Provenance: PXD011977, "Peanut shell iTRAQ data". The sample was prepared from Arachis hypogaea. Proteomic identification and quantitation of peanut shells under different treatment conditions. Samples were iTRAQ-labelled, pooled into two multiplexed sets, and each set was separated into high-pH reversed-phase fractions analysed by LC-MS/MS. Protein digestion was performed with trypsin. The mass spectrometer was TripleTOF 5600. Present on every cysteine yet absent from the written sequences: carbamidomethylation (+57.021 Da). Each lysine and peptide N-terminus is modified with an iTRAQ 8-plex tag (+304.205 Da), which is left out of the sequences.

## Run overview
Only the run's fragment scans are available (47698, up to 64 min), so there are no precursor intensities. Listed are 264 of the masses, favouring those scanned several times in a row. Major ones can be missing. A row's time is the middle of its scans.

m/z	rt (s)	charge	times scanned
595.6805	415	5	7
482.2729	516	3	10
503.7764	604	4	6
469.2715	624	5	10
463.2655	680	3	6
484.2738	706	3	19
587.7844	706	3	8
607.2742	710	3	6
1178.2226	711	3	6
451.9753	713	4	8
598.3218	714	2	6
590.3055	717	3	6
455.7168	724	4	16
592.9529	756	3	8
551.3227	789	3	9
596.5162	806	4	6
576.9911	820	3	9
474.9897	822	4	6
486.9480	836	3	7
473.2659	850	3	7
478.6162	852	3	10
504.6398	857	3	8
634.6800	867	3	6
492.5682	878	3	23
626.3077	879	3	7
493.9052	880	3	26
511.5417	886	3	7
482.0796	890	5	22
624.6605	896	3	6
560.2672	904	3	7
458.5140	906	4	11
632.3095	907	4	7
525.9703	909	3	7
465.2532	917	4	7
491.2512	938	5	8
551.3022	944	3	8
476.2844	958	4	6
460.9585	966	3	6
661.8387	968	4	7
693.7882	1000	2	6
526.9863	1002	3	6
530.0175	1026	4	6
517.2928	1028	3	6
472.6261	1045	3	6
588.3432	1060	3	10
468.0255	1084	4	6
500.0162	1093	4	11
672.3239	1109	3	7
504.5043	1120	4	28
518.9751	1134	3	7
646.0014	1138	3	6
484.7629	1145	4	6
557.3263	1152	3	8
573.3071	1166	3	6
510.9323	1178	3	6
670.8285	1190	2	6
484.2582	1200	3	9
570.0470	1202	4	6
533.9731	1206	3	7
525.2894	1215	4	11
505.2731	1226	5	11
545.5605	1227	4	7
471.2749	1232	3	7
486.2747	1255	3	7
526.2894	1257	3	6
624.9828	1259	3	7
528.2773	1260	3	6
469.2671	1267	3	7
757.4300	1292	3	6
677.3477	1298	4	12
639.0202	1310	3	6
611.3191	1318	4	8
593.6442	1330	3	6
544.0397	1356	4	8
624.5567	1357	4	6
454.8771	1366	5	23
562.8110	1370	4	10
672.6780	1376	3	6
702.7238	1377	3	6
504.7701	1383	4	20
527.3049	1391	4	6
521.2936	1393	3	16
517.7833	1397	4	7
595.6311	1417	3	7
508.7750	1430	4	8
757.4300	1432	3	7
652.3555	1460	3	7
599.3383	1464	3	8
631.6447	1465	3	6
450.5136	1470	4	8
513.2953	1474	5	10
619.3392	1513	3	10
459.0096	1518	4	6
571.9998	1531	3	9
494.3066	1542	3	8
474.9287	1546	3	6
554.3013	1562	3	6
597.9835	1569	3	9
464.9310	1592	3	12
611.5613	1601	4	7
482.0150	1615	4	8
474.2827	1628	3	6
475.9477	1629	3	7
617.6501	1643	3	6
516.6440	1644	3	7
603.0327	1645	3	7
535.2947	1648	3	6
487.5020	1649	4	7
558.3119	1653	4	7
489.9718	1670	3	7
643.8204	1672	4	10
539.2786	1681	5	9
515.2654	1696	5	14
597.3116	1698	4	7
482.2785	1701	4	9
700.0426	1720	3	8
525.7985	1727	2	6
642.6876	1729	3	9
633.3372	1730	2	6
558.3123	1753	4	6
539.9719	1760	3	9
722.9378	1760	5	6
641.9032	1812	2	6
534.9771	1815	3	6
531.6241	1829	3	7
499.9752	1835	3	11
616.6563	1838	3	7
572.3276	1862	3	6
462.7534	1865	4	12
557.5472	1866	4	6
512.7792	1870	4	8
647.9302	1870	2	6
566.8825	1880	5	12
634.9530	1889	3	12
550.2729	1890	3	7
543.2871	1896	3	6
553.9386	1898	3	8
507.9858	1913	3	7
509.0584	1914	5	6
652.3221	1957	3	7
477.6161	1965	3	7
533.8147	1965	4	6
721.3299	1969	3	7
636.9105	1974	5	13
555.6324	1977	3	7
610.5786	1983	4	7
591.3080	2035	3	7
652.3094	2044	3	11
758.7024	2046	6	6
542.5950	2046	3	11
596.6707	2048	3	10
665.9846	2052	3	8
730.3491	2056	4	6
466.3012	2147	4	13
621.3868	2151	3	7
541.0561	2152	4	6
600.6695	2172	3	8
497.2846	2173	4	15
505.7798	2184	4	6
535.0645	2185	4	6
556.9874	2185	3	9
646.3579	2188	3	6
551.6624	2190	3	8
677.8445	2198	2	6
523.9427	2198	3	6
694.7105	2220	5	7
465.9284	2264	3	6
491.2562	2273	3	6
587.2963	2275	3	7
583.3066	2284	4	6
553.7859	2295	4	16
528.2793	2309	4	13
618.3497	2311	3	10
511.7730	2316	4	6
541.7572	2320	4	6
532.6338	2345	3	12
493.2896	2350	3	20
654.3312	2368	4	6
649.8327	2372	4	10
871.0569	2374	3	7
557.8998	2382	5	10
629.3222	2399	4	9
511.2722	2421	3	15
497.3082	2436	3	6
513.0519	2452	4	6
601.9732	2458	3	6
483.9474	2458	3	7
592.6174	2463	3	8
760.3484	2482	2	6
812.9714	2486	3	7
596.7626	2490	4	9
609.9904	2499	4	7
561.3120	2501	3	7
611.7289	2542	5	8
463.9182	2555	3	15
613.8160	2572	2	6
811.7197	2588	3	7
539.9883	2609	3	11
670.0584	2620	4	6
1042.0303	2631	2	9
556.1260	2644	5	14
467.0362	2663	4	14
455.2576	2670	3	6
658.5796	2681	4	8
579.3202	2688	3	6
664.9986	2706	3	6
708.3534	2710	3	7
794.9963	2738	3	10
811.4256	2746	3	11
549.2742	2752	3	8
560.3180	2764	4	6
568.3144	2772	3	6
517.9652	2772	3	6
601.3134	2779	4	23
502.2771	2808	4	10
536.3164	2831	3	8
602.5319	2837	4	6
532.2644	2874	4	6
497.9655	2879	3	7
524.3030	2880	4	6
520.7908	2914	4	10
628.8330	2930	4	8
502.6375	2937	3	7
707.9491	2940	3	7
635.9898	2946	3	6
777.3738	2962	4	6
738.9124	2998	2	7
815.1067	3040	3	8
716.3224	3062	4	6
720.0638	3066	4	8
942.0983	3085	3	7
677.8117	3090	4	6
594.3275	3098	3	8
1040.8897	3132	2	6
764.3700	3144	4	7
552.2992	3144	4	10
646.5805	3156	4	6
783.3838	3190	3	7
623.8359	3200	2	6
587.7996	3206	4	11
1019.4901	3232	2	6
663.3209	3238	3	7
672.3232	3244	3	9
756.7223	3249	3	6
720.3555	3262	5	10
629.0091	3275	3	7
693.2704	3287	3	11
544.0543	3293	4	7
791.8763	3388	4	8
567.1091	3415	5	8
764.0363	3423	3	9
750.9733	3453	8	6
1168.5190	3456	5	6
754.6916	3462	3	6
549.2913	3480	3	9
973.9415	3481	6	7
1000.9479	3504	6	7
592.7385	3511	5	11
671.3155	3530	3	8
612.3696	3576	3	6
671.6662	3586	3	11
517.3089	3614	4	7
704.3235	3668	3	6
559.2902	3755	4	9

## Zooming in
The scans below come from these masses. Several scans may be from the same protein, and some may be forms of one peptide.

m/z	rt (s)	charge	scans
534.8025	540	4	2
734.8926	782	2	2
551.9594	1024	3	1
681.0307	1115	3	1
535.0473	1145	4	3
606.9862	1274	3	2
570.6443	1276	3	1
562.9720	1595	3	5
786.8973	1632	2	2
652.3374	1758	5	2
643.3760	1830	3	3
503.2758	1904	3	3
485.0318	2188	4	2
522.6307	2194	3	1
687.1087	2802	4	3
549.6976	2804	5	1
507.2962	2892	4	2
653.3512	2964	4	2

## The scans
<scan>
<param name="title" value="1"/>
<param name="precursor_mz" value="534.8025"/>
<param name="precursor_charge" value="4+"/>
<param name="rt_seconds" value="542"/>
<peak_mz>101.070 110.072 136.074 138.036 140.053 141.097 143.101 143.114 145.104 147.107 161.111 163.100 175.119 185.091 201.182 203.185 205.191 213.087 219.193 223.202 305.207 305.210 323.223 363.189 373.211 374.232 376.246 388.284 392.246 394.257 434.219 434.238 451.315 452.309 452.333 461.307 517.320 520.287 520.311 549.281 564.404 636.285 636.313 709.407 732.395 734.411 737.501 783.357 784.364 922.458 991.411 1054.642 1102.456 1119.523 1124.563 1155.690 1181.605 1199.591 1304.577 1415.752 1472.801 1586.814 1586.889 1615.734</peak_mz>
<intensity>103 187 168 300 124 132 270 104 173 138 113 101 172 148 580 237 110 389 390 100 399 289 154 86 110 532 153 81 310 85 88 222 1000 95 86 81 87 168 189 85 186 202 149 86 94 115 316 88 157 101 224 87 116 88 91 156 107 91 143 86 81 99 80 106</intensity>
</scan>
Fragment matches:
* 451.32 = y1 +K
* 737.50 = b1 +K
* 1054.64 = b4 +PYG
* 1155.69 = b5 +T
* 1415.75 = b7 +ME
* 1472.80 = b8 +G
* 1586.81 = b9 +N
* 136.07 = immonium Y
* 305.21 = tag ion
Call: KPYGTMEGNVK
P(correct): 0.95
From: PPIase cyclophilin-type domain-containing protein (Ahy_B03g066400, A0A445A451)

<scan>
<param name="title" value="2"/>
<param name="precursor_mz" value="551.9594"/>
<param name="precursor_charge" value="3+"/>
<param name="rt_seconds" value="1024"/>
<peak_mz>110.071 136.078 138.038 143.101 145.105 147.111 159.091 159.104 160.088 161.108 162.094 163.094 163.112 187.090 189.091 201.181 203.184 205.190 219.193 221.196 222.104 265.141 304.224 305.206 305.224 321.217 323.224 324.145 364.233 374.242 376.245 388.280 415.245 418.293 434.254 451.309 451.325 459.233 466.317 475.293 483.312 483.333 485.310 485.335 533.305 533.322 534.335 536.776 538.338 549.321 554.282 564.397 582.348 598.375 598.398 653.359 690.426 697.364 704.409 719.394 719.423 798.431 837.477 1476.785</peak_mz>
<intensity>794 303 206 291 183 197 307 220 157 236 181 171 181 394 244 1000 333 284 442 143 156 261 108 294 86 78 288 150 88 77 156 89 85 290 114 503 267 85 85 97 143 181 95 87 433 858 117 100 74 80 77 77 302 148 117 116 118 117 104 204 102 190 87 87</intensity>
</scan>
Fragment matches:
* 451.33 = y1 +K
* 582.35 = y2 +M
* 697.36 = y3 +D
* 798.43 = y4 +T
* 418.29 = b1 +L
* 533.32 = b2 +D
* 719.39 = b3 +W
* 536.78 = b6^2 +HTD
* 459.23 = y5-H2O^2
* 110.07 = immonium H
* 159.09 = immonium W
* 305.21 = tag ion
* 534.34 = b2 13C
Call: LDWHTDMK
P(correct): 0.99
From: acylaminoacyl-peptidase (Ahy_B02g060597, A0A445AJ02)

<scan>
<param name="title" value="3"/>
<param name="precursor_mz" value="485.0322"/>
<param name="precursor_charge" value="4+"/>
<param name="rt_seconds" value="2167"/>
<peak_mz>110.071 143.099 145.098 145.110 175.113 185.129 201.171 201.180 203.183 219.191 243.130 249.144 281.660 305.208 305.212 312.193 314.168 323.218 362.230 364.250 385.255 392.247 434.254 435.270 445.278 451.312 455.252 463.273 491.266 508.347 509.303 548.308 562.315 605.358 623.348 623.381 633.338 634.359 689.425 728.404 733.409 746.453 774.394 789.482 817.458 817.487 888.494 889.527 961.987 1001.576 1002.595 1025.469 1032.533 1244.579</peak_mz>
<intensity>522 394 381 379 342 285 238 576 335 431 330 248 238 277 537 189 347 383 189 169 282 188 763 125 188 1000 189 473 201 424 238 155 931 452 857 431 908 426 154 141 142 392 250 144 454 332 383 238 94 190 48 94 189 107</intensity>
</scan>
Fragment matches:
* 451.31 = y1 +K
* 508.35 = y2 +G
* 623.38 = y3 +N[+0.9840]
* 312.19 = y3^2
* 434.25 = b1 +E
* 562.32 = b2 +Q
* 633.34 = b3 +A
* 746.45 = b4 +L
* 817.49 = b5 +A
* 888.49 = b6 +A
* 1001.58 = b7 +L
* 728.40 = b4-H2O
* 605.36 = a3
* 789.48 = a5
* 314.17 = int ALE
* 305.21 = tag ion
* 1002.60 = b7 13C
Call: EQALAALEAIN[+0.9840]GK
P(correct): 0.70
Other contenders: EQALAALEAINGK at M+1 (0.20)
The 1 Da shift has two readings: isotope or deamidation.
From: RRM domain-containing protein (Ahy_A06g026968, A0A445CM77)

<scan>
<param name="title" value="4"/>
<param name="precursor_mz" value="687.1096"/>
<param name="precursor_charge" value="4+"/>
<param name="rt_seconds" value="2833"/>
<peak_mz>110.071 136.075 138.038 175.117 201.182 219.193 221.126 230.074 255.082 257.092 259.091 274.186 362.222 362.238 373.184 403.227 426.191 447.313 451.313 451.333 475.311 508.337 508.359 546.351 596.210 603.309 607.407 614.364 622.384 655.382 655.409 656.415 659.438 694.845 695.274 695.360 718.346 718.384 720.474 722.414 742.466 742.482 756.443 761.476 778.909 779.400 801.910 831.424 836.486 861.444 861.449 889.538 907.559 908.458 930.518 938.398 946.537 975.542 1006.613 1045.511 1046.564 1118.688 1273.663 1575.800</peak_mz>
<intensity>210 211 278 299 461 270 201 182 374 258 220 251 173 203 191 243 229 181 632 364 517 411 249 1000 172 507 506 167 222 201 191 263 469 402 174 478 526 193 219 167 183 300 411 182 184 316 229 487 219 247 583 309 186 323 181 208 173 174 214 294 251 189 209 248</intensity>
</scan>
Fragment matches:
* 451.31 = y1 +K
* 508.34 = y2 +G
* 655.41 = y3 +F
* 756.44 = y4 +T
* 975.54 = b6
* 1046.56 = b7 +A
* 695.36 = b10^2 +LDD
* 1575.80 = b12 +VS
* 779.40 = b12-H2O^2
* 110.07 = immonium H
Call: ASHFN[+0.9840]IALDDVSITSLTFGK
P(correct): 0.55
Other contenders: ASHFNIALDDVSITSLTFGK at M+1 (0.15); none of these (0.30)
The 1 Da shift has two readings: isotope or deamidation.
From: Prohibitin (Ahy_A03g016096, A0A445E2A0), if the peptide is right

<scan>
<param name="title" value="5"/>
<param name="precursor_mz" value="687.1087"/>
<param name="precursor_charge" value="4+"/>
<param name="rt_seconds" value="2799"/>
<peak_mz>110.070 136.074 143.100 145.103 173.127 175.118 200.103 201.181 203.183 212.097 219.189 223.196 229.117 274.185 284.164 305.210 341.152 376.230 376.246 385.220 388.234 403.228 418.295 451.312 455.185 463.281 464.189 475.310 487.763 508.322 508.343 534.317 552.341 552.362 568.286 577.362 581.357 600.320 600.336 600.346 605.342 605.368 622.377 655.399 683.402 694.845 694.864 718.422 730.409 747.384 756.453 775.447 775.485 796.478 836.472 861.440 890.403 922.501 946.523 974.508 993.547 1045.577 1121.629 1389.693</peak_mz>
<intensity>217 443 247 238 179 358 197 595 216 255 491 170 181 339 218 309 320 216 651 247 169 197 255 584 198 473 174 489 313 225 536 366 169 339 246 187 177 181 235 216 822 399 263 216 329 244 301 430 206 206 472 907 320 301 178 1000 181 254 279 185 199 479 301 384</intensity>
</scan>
Fragment matches:
* 451.31 = y1 +K
* 508.34 = y2 +G
* 655.40 = y3 +F
* 756.45 = y4 +T
* 376.25 = b1 +A
* 463.28 = b2 +S
* 600.34 = b3 +H
* 747.38 = b4 +F
* 861.44 = b5 +N
* 974.51 = b6 +I
* 487.76 = b6^2
* 1045.58 = b7 +A
* 694.86 = b10^2 +LDD
* 577.36 = y8-NH3^2
* 946.52 = a6
* 110.07 = immonium H
* 305.21 = tag ion
Call: ASHFNIALDDVSITSLTFGK at M+1
P(correct): 0.75
Other contenders: none of these (0.25)
From: Prohibitin (Ahy_A03g016096, A0A445E2A0), if the peptide is right

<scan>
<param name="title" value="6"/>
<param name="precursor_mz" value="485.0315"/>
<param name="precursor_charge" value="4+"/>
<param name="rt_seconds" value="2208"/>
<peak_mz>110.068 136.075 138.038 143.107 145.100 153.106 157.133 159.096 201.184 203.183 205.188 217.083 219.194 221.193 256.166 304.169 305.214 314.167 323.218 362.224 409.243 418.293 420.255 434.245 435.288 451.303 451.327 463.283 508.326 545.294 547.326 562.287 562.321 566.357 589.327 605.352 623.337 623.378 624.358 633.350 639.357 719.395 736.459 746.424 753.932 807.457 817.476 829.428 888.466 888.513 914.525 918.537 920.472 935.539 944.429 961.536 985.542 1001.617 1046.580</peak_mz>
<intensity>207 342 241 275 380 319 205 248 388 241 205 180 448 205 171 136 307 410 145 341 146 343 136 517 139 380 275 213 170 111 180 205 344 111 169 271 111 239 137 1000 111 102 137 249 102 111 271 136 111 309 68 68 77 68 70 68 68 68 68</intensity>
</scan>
Fragment matches:
* 451.33 = y1 +K
* 508.33 = y2 +G
* 623.38 = y3 +N[+0.9840]
* 736.46 = y4 +I
* 807.46 = y5 +A
* 434.25 = b1 +E
* 562.32 = b2 +Q
* 633.35 = b3 +A
* 746.42 = b4 +L
* 817.48 = b5 +A
* 888.51 = b6 +A
* 1001.62 = b7 +L
* 719.40 = y4-NH3
* 918.54 = y6-H2O
* 545.29 = b2-NH3
* 605.35 = a3
* 256.17 = int ALA
* 314.17 = int ALE
* 305.21 = tag ion
Call: EQALAALEAIN[+0.9840]GK
P(correct): 0.90
Other contenders: EQALAALEAINGK at M+1 (0.05)
The 1 Da shift has two readings: isotope or deamidation.
From: RRM domain-containing protein (Ahy_A06g026968, A0A445CM77)

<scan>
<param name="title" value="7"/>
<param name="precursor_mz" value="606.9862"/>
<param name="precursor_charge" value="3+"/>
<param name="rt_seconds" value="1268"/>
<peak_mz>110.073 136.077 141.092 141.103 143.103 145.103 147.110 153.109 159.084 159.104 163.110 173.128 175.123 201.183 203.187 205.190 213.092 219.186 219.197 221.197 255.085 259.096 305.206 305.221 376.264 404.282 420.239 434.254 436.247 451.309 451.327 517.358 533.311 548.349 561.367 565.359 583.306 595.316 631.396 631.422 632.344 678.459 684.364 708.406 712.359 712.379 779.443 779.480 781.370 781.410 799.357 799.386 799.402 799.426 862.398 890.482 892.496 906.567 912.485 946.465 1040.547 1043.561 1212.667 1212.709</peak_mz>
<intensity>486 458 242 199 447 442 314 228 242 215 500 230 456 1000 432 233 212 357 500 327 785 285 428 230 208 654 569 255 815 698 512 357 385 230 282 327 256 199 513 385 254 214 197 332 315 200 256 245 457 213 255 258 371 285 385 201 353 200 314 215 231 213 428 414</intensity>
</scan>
Fragment matches:
* 451.33 = y1 +K
* 708.41 = y3 +EQ
* 779.44 = y4 +A
* 436.25 = b1 +M
* 583.31 = b2 +F
* 712.36 = b3 +E
* 799.40 = b4 +S
* 912.49 = b5 +I
* 1040.55 = b6 +Q
* 561.37 = y2-H2O
* 890.48 = y5-NH3
* 781.37 = b4-H2O
* 684.36 = a3
* 305.21 = tag ion
Call: MFESIQAEQK
P(correct): 0.99
From: threonine--tRNA ligase (Ahy_B05g078269, A0A444Z6Q5)

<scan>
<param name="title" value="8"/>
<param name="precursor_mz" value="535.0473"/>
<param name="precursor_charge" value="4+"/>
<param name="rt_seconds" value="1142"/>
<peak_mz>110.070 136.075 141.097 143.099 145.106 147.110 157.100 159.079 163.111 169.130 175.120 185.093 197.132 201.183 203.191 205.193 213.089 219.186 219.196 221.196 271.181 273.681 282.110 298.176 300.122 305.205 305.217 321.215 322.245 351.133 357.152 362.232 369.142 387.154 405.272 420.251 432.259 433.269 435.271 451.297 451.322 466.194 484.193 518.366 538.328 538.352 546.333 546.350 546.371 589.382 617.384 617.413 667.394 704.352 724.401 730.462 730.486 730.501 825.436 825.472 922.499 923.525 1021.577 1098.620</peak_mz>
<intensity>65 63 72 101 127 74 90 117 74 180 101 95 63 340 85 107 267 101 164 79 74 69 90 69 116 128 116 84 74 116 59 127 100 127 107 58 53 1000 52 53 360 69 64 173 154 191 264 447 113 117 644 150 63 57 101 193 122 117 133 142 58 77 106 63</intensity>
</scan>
Fragment matches:
* 451.32 = y1 +K
* 538.35 = y2 +S
* 667.39 = y3 +E
* 724.40 = y4 +G
* 825.47 = y5 +T
* 1021.58 = y7 +PV
* 704.35 = y11^2
* 433.27 = b1 +Q
* 546.35 = b2 +L
* 617.38 = b3 +A
* 730.49 = b4 +L
* 1098.62 = b8-H2O
* 405.27 = a1
* 518.37 = a2
* 589.38 = a3
* 157.10 = int SP-CO
* 159.08 = int TG
* 169.13 = int PV-CO
* 185.09 = int SP
* 197.13 = int PV
* 213.09 = int PD
* 282.11 = int PDS-H2O
* 298.18 = int PVT
* 300.12 = int PDS
* 387.15 = int PDSS
Call: QLALPDSSPVTGESK
P(correct): 0.99
From: Acyl carrier protein (Ahy_B06g081132, A0A444YK44)

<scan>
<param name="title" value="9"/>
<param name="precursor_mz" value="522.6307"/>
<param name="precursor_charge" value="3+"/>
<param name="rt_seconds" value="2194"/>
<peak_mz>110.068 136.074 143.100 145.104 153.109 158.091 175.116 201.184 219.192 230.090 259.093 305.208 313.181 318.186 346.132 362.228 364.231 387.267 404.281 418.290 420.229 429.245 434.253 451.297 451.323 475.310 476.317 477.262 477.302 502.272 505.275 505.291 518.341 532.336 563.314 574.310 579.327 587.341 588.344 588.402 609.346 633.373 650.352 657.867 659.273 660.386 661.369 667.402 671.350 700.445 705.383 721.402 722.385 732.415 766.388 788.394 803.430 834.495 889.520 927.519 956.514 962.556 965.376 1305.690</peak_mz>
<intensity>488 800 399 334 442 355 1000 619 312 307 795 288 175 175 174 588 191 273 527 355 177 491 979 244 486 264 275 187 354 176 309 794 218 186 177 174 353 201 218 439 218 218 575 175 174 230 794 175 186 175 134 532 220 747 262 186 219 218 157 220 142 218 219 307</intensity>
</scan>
Fragment matches:
* 175.12 = y1 +R
* 579.33 = y4 +QYL
* 650.35 = y5 +A
* 721.40 = y6 +A
* 834.50 = y7 +L
* 962.56 = y9 +GA
* 434.25 = b1 +E
* 505.29 = b2 +A
* 661.37 = b4 +VG
* 732.42 = b5 +A
* 158.09 = y1-NH3
* 477.30 = a2
* 313.18 = int GALA
* 136.07 = immonium Y
* 305.21 = tag ion
Call: EAVGALAAQYLR
P(correct): 0.98
From: TOG domain-containing protein (Ahy_B01g051489, A0A445ALY6)

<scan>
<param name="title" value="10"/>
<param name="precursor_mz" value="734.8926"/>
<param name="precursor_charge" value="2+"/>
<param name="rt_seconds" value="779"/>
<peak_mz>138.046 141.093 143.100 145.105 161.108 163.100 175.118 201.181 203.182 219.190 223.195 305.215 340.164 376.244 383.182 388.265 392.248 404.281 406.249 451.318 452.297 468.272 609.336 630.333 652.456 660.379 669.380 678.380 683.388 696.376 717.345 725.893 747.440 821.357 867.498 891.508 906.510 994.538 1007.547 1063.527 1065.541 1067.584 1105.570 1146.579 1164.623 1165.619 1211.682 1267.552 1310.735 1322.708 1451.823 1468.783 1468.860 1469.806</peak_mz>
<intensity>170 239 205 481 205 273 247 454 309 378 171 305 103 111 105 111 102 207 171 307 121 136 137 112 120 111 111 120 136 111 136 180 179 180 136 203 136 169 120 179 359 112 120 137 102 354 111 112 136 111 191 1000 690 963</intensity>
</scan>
Fragment matches: -
Call: not identified

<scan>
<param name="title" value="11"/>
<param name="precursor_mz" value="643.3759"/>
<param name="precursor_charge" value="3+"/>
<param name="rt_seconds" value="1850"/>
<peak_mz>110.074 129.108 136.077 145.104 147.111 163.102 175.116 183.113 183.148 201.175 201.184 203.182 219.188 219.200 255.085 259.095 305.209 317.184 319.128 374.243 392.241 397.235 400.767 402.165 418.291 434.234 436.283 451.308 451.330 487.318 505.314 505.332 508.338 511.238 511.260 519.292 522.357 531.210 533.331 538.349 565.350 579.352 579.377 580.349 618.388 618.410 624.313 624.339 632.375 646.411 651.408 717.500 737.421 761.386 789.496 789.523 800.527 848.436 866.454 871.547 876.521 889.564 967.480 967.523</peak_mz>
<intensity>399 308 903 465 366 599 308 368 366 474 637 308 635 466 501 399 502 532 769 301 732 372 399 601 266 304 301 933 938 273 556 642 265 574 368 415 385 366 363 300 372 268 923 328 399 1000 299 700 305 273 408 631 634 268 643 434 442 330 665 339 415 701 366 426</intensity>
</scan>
Fragment matches:
* 451.31 = y1 +K
* 522.36 = y2 +A
* 579.38 = y3 +G
* 789.52 = y5 +PL
* 876.52 = y6 +S
* 392.24 = b1 +S
* 505.33 = b2 +I
* 618.41 = b3 +I
* 717.50 = b4 +V
* 889.56 = b6 +TA
* 487.32 = b2-H2O
* 800.53 = b5-H2O
* 871.55 = b6-H2O
* 136.08 = immonium Y
* 305.21 = tag ion
Call: SIIVTAYSPLGAK
P(correct): 0.99
From: NADP-dependent oxidoreductase domain-containing protein (Ahy_B07g088907, A0A444YFV7)

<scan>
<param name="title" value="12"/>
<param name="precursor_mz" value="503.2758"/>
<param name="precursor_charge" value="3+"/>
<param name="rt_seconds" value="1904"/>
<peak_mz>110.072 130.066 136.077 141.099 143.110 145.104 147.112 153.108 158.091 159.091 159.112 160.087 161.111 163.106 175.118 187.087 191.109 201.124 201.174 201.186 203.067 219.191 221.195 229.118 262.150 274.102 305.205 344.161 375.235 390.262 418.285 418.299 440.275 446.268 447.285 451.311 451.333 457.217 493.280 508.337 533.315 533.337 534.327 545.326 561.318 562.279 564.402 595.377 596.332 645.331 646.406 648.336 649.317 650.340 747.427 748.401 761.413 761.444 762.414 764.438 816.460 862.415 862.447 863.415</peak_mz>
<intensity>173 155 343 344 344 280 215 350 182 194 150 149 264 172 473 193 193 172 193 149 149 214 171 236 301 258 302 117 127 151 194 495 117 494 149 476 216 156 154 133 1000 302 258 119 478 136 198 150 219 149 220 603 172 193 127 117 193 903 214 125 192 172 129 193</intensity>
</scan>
Fragment matches:
* 175.12 = y1 +R
* 262.15 = y2 +S
* 375.24 = y3 +L
* 446.27 = y4 +A
* 561.32 = y5 +D
* 648.34 = y6 +S
* 747.43 = y7 +V
* 862.42 = y8 +D
* 418.30 = b1 +I
* 533.32 = b2 +D
* 646.41 = b3 +I
* 761.44 = b4 +D
* 158.09 = y1-NH3
* 274.10 = int SDA
* 534.33 = b2 13C
Call: IDIDVSDALSR
P(correct): 0.99
From: threonine--tRNA ligase (Ahy_B05g078269, A0A444Z6Q5) (or a close relative)

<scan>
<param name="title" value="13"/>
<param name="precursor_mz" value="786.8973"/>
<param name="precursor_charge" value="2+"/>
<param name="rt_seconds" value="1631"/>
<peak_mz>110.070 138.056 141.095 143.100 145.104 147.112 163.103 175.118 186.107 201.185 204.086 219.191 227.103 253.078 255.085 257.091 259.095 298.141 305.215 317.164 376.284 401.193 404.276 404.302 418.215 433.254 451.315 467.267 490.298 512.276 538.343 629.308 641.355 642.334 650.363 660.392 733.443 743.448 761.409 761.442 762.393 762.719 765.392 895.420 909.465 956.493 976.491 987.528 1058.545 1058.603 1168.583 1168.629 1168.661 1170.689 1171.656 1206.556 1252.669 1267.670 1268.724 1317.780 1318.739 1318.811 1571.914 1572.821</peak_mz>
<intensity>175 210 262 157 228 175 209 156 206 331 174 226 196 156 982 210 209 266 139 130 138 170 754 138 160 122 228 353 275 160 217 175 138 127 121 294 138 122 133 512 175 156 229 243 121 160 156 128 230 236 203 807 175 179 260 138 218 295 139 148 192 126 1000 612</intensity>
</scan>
Fragment matches: -
Call: unassigned

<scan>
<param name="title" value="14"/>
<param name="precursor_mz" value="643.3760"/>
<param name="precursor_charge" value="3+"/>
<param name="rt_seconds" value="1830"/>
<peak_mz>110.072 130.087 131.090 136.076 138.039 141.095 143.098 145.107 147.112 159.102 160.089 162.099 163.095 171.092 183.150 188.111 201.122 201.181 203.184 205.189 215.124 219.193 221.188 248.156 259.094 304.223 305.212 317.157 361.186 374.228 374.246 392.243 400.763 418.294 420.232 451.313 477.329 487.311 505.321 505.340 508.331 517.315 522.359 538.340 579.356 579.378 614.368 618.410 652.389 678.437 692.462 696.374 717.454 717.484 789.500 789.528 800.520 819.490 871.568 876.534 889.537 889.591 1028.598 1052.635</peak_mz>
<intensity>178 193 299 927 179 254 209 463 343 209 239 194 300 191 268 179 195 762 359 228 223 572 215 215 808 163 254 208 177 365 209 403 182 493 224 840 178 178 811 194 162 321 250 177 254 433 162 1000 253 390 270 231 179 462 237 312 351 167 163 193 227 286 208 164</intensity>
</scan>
The same precursor as scan 11 and at about the same time. The peaks in common include that scan's b1, b2, b3, b4, y1, y2, y3 and y6.
Fragment matches:
* 451.31 = y1 +K
* 522.36 = y2 +A
* 579.38 = y3 +G
* 692.46 = y4 +L
* 789.50 = y5 +P
* 876.53 = y6 +S
* 392.24 = b1 +S
* 505.32 = b2 +I
* 618.41 = b3 +I
* 717.48 = b4 +V
* 889.59 = b6 +TA
* 1052.64 = b7 +Y
* 487.31 = b2-H2O
* 800.52 = b5-H2O
* 871.57 = b6-H2O
* 477.33 = a2
* 136.08 = immonium Y
* 305.21 = tag ion
Call: SIIVTAYSPLGAK
P(correct): 0.99
From: NADP-dependent oxidoreductase domain-containing protein (Ahy_B07g088907, A0A444YFV7)

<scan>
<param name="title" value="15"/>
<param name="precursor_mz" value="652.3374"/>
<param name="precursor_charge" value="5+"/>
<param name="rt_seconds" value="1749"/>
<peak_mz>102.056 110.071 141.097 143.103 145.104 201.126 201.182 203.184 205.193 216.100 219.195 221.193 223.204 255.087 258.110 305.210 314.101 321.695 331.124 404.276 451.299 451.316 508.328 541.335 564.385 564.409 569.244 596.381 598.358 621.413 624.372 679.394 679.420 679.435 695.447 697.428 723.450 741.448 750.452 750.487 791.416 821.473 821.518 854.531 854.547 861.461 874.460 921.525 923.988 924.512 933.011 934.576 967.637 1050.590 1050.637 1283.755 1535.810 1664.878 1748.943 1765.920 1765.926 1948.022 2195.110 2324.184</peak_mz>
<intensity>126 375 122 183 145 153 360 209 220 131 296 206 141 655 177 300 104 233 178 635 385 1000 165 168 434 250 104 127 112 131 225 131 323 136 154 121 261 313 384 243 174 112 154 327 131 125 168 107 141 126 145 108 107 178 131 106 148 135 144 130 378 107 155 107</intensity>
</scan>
Fragment matches:
* 451.32 = y1 +K
* 564.41 = y2 +L
* 679.44 = y3 +D
* 750.45 = y4 +A
* 821.52 = y5 +A
* 934.58 = y6 +I
* 404.28 = b1 +V
* 541.34 = b2 +H
* 321.70 = b3^2 +T
* 741.45 = b4 +V
* 854.55 = b5 +L
* 967.64 = b6 +I
* 1283.76 = b9 +STQ
* 1535.81 = b11 +HD
* 1664.88 = b12 +E
* 1765.93 = b13 +T
* 933.01 = b14^2 +V
* 2195.11 = b17 +TND
* 2324.18 = b18 +E
* 624.37 = b3-H2O
* 723.45 = b4-H2O
* 1748.94 = b13-NH3
* 874.46 = b13-H2O^2
* 923.99 = b14-H2O^2
* 924.51 = b14-NH3^2
* 1948.02 = b15-H2O
* 201.13 = int TV
* 216.10 = int TN
* 258.11 = int AAD
* 331.12 = int TND
* 102.06 = immonium E
* 110.07 = immonium H
* 305.21 = tag ion
Call: VHTVLISTQHDETVTNDEIAADLK
P(correct): 0.99
From: S-adenosylmethionine synthase (Ahy_A06g027289, I6XQQ7)

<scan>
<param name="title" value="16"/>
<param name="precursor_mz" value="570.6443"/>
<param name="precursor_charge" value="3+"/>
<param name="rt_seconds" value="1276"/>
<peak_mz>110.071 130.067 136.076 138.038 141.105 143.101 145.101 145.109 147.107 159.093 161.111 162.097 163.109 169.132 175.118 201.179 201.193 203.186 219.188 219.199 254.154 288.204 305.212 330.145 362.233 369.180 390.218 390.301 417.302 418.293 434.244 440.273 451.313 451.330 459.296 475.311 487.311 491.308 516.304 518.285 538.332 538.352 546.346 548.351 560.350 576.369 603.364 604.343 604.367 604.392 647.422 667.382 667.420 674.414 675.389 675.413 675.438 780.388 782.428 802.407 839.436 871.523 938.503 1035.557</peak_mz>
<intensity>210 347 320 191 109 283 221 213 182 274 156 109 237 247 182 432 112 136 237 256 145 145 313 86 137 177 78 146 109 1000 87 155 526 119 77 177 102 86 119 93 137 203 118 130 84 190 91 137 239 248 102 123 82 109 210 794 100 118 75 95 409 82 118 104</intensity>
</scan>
Fragment matches:
* 451.31 = y1 +K
* 538.35 = y2 +S
* 667.38 = y3 +E
* 782.43 = y4 +D
* 839.44 = y5 +G
* 938.50 = y6 +V
* 1035.56 = y7 +P
* 518.29 = y7^2
* 418.29 = b1 +I
* 604.37 = b2 +W
* 675.41 = b3 +A
* 871.52 = b5 +PV
* 390.30 = a1
* 576.37 = a2
* 647.42 = a3
* 369.18 = int PVGD
* 159.09 = immonium W
* 305.21 = tag ion
Call: IWAPVGDESK
P(correct): 0.99
From: Polyribonucleotide nucleotidyltransferase 2, mitochondrial (Ahy_A05g023460, A0A445D3J6)

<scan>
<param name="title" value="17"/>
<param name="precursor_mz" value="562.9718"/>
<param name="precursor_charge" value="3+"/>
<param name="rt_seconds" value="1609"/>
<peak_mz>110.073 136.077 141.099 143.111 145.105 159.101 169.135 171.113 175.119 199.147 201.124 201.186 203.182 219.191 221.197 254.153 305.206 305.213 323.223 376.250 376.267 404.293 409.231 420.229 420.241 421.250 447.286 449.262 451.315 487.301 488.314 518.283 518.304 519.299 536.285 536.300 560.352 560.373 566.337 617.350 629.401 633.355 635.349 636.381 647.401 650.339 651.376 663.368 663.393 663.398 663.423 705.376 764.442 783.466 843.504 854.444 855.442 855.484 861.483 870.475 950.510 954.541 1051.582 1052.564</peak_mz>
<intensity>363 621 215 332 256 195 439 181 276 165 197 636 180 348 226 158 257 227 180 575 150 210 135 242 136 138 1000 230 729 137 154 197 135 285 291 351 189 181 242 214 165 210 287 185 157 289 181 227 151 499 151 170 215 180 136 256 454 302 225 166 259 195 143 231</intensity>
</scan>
Fragment matches:
* 175.12 = y1 +R
* 783.47 = y7
* 870.48 = y8 +S
* 376.25 = b1 +A
* 447.29 = b2 +A
* 633.36 = b4 +AD
* 519.30 = y10-NH3^2
* 110.07 = immonium H
* 305.21 = tag ion
Call: AAADALSSLALHSR
P(correct): 0.99
From: TOG domain-containing protein (Ahy_B01g051489, A0A445ALY6)

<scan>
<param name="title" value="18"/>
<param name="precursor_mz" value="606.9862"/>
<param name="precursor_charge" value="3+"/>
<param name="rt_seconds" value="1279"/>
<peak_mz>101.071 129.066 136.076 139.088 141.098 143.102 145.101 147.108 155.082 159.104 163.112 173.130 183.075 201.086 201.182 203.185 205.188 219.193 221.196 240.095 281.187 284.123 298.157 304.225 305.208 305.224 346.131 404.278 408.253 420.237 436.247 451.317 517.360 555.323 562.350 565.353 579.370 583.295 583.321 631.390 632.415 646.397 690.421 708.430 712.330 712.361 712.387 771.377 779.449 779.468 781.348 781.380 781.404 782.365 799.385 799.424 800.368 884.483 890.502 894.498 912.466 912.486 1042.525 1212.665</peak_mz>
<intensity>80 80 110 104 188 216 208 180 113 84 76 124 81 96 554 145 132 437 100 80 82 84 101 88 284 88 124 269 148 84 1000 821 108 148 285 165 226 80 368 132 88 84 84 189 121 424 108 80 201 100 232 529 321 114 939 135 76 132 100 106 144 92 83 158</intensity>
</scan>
Same precursor as scan 7 and at about the same time. The peaks in common include scan 7's b1, b2, b3, b4, b5, y1 and y4.
Fragment matches:
* 451.32 = y1 +K
* 579.37 = y2 +Q
* 708.43 = y3 +E
* 779.45 = y4 +A
* 436.25 = b1 +M
* 583.32 = b2 +F
* 712.36 = b3 +E
* 799.39 = b4 +S
* 912.49 = b5 +I
* 562.35 = y2-NH3
* 690.42 = y3-H2O
* 890.50 = y5-NH3
* 781.38 = b4-H2O
* 894.50 = b5-H2O
* 408.25 = a1
* 555.32 = a2
* 884.48 = a5
* 183.08 = int AE-H2O
* 201.09 = int AE
* 101.07 = immonium Q
* 305.21 = tag ion
Call: MFESIQAEQK
P(correct): 0.99
From: threonine--tRNA ligase (Ahy_B05g078269, A0A444Z6Q5)

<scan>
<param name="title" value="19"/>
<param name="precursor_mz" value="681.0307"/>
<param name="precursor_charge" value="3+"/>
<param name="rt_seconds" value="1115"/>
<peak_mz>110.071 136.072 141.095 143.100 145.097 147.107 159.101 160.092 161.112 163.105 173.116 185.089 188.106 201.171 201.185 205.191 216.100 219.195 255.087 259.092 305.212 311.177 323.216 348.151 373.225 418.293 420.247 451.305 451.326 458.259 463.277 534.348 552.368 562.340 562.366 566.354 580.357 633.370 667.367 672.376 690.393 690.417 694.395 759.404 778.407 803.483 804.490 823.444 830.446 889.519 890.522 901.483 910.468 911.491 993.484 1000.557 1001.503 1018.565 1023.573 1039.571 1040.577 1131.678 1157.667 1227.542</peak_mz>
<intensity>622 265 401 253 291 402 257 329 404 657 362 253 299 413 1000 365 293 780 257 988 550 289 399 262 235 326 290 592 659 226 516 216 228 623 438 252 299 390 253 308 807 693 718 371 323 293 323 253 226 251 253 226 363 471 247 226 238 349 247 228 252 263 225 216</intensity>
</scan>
Fragment matches:
* 451.33 = y1 +K
* 580.36 = y2 +E
* 694.40 = y3 +N
* 823.44 = y4 +E
* 910.47 = y5 +S
* 1023.57 = y6 +I
* 463.28 = b2 +SA
* 562.34 = b3 +V
* 633.37 = b4 +A
* 690.42 = b5 +G
* 803.48 = b6 +L
* 890.52 = b7 +S
* 1018.57 = b8 +Q
* 1131.68 = b9 +I
* 667.37 = y9-H2O^2
* 672.38 = b5-H2O
* 1000.56 = b8-H2O
* 534.35 = a3
* 305.21 = tag ion
Call: SAVAGLSQISENEK
P(correct): 0.99
From: UTP--glucose-1-phosphate uridylyltransferase (Ahy_A03g011249, A0A445DQ58)

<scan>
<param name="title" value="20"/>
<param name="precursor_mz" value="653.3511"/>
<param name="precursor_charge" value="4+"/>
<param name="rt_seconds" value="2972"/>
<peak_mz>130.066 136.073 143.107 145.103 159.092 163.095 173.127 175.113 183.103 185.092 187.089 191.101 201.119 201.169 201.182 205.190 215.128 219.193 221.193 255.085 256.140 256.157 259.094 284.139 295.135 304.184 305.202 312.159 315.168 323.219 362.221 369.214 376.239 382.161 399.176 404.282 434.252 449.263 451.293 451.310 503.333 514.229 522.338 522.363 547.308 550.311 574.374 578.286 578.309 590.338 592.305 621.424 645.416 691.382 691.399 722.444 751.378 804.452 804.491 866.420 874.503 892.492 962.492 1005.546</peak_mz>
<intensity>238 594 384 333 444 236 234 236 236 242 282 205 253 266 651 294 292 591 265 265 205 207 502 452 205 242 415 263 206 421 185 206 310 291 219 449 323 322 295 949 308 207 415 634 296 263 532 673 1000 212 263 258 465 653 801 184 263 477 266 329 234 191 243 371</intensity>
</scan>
Fragment matches:
* 451.31 = y1 +K
* 522.36 = y2 +A
* 621.42 = y3 +V
* 722.44 = y4 +T
* 362.22 = b1 +G
* 449.26 = b2 +S
* 578.31 = b3 +E
* 691.40 = b4 +I
* 804.49 = b5 +L
* 1005.55 = b7 +SN
* 550.31 = a3
* 315.17 = int LSN
* 514.23 = int TPWE
* 159.09 = immonium W
Call: GSEILSNLTVGTPWETVAK
P(correct): 0.99
From: Uncharacterized protein (Ahy_B01g051425, A0A445ALZ0)

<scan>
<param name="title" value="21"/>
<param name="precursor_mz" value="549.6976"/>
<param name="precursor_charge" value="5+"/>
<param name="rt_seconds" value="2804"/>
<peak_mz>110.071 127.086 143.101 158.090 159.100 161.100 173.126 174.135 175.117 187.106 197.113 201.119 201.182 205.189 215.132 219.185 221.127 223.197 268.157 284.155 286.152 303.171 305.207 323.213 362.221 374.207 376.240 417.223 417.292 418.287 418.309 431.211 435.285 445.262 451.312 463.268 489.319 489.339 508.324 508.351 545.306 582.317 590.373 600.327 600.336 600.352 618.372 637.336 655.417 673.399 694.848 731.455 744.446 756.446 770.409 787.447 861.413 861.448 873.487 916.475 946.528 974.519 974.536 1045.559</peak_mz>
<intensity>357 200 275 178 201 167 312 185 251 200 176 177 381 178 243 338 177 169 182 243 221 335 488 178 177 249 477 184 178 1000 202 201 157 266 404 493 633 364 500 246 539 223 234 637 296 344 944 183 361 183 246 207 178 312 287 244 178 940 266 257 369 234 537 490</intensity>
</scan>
Fragment matches:
* 451.31 = y1 +K
* 508.35 = y2 +G
* 655.42 = y3 +F
* 756.45 = y4 +T
* 435.29 = y5^2 +L
* 376.24 = b1 +A
* 463.27 = b2 +S
* 600.34 = b3 +H
* 374.21 = b4^2 +F
* 861.45 = b5 +N
* 431.21 = b5^2
* 974.54 = b6 +I
* 1045.56 = b7 +A
* 637.34 = b9^2 +LD
* 694.85 = b10^2 +D
* 445.26 = b2-H2O
* 582.32 = b3-H2O
* 946.53 = a6
* 110.07 = immonium H
* 305.21 = tag ion
Call: ASHFNIALDDVSITSLTFGK
P(correct): 0.99
From: Prohibitin (Ahy_A03g016096, A0A445E2A0)

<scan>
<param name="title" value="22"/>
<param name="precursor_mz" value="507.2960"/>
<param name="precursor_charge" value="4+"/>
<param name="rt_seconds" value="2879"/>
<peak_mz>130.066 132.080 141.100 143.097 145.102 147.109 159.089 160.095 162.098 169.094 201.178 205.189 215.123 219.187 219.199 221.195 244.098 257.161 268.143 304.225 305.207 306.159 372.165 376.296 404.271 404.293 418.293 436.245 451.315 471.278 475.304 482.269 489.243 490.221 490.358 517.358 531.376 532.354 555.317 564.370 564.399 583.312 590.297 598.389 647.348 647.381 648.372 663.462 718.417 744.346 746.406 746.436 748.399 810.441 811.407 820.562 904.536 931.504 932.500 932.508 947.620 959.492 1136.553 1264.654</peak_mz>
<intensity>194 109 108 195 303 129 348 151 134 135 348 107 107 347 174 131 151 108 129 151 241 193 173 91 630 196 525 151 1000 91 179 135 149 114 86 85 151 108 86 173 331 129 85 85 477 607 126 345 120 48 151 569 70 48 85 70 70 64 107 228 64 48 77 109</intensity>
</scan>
Fragment matches:
* 451.32 = y1 +K
* 564.40 = y2 +L
* 663.46 = y3 +V
* 947.62 = y7
* 404.27 = b1 +V
* 475.30 = b2 +A
* 532.35 = b3 +G
* 647.38 = b4 +D
* 746.44 = b5 +V
* 932.51 = b6 +W
* 1136.55 = b8 +FG
* 1264.65 = b10 +AG
* 376.30 = a1
* 159.09 = immonium W
* 305.21 = tag ion
Call: VAGDVWFGAGVVLK
P(correct): 0.99
From: UTP--glucose-1-phosphate uridylyltransferase (Ahy_A03g011249, A0A445DQ58)

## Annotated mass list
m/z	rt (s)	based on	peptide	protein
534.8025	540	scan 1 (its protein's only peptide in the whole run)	KPYGTMEGNVK	PPIase cyclophilin-type domain-containing protein (A0A445A451) (rests on one peptide)
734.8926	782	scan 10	unknown	-
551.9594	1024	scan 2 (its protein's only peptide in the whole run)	LDWHTDMK	acylaminoacyl-peptidase (A0A445AJ02) (rests on one peptide)
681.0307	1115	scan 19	SAVAGLSQISENEK	UTP--glucose-1-phosphate uridylyltransferase (A0A445DQ58)
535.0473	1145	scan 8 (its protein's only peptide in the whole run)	QLALPDSSPVTGESK	Acyl carrier protein (A0A444YK44) (rests on one peptide)
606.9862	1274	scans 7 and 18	MFESIQAEQK	threonine--tRNA ligase (A0A444Z6Q5)
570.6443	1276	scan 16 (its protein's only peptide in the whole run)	IWAPVGDESK	Polyribonucleotide nucleotidyltransferase 2, mitochondrial (A0A445D3J6) (rests on one peptide)
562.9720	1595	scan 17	AAADALSSLALHSR	TOG domain-containing protein (A0A445ALY6)
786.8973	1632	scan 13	unknown	-
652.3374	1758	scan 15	VHTVLISTQHDETVTNDEIAADLK	S-adenosylmethionine synthase (I6XQQ7)
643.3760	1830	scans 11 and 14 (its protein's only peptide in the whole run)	SIIVTAYSPLGAK	NADP-dependent oxidoreductase domain-containing protein (A0A444YFV7) (rests on one peptide)
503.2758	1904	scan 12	IDIDVSDALSR	threonine--tRNA ligase (A0A444Z6Q5) (or a close relative)
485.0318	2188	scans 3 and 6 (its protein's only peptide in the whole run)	EQALAALEAIN[+0.9840]GK	RRM domain-containing protein (A0A445CM77) (rests on one peptide)
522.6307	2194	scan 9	EAVGALAAQYLR	TOG domain-containing protein (A0A445ALY6)
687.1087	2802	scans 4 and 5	ASHFNIALDDVSITSLTFGK at M+1 (uncertain)	Prohibitin (A0A445E2A0), if the peptide is right
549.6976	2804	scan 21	ASHFNIALDDVSITSLTFGK	Prohibitin (A0A445E2A0)
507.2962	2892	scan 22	VAGDVWFGAGVVLK	UTP--glucose-1-phosphate uridylyltransferase (A0A445DQ58)
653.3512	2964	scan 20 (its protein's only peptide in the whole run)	GSEILSNLTVGTPWETVAK	Uncharacterized protein (A0A445ALZ0) (rests on one peptide)

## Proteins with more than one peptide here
- Scans 7, 12 and 18: 2 peptides of threonine--tRNA ligase (Ahy_B05g078269, A0A444Z6Q5). These scans cover residues 58-67 and 541-551 of its 712 residues. 1 of the peptides could also come from a close relative.
- Scans 9 and 17: 2 peptides of TOG domain-containing protein (Ahy_B01g051489, A0A445ALY6). These scans cover residues 158-169 and 298-311 of its 934 residues.
- Scans 19 and 22: 2 peptides of UTP--glucose-1-phosphate uridylyltransferase (Ahy_A03g011249, A0A445DQ58). These scans cover residues 19-32 and 430-443 of its 475 residues.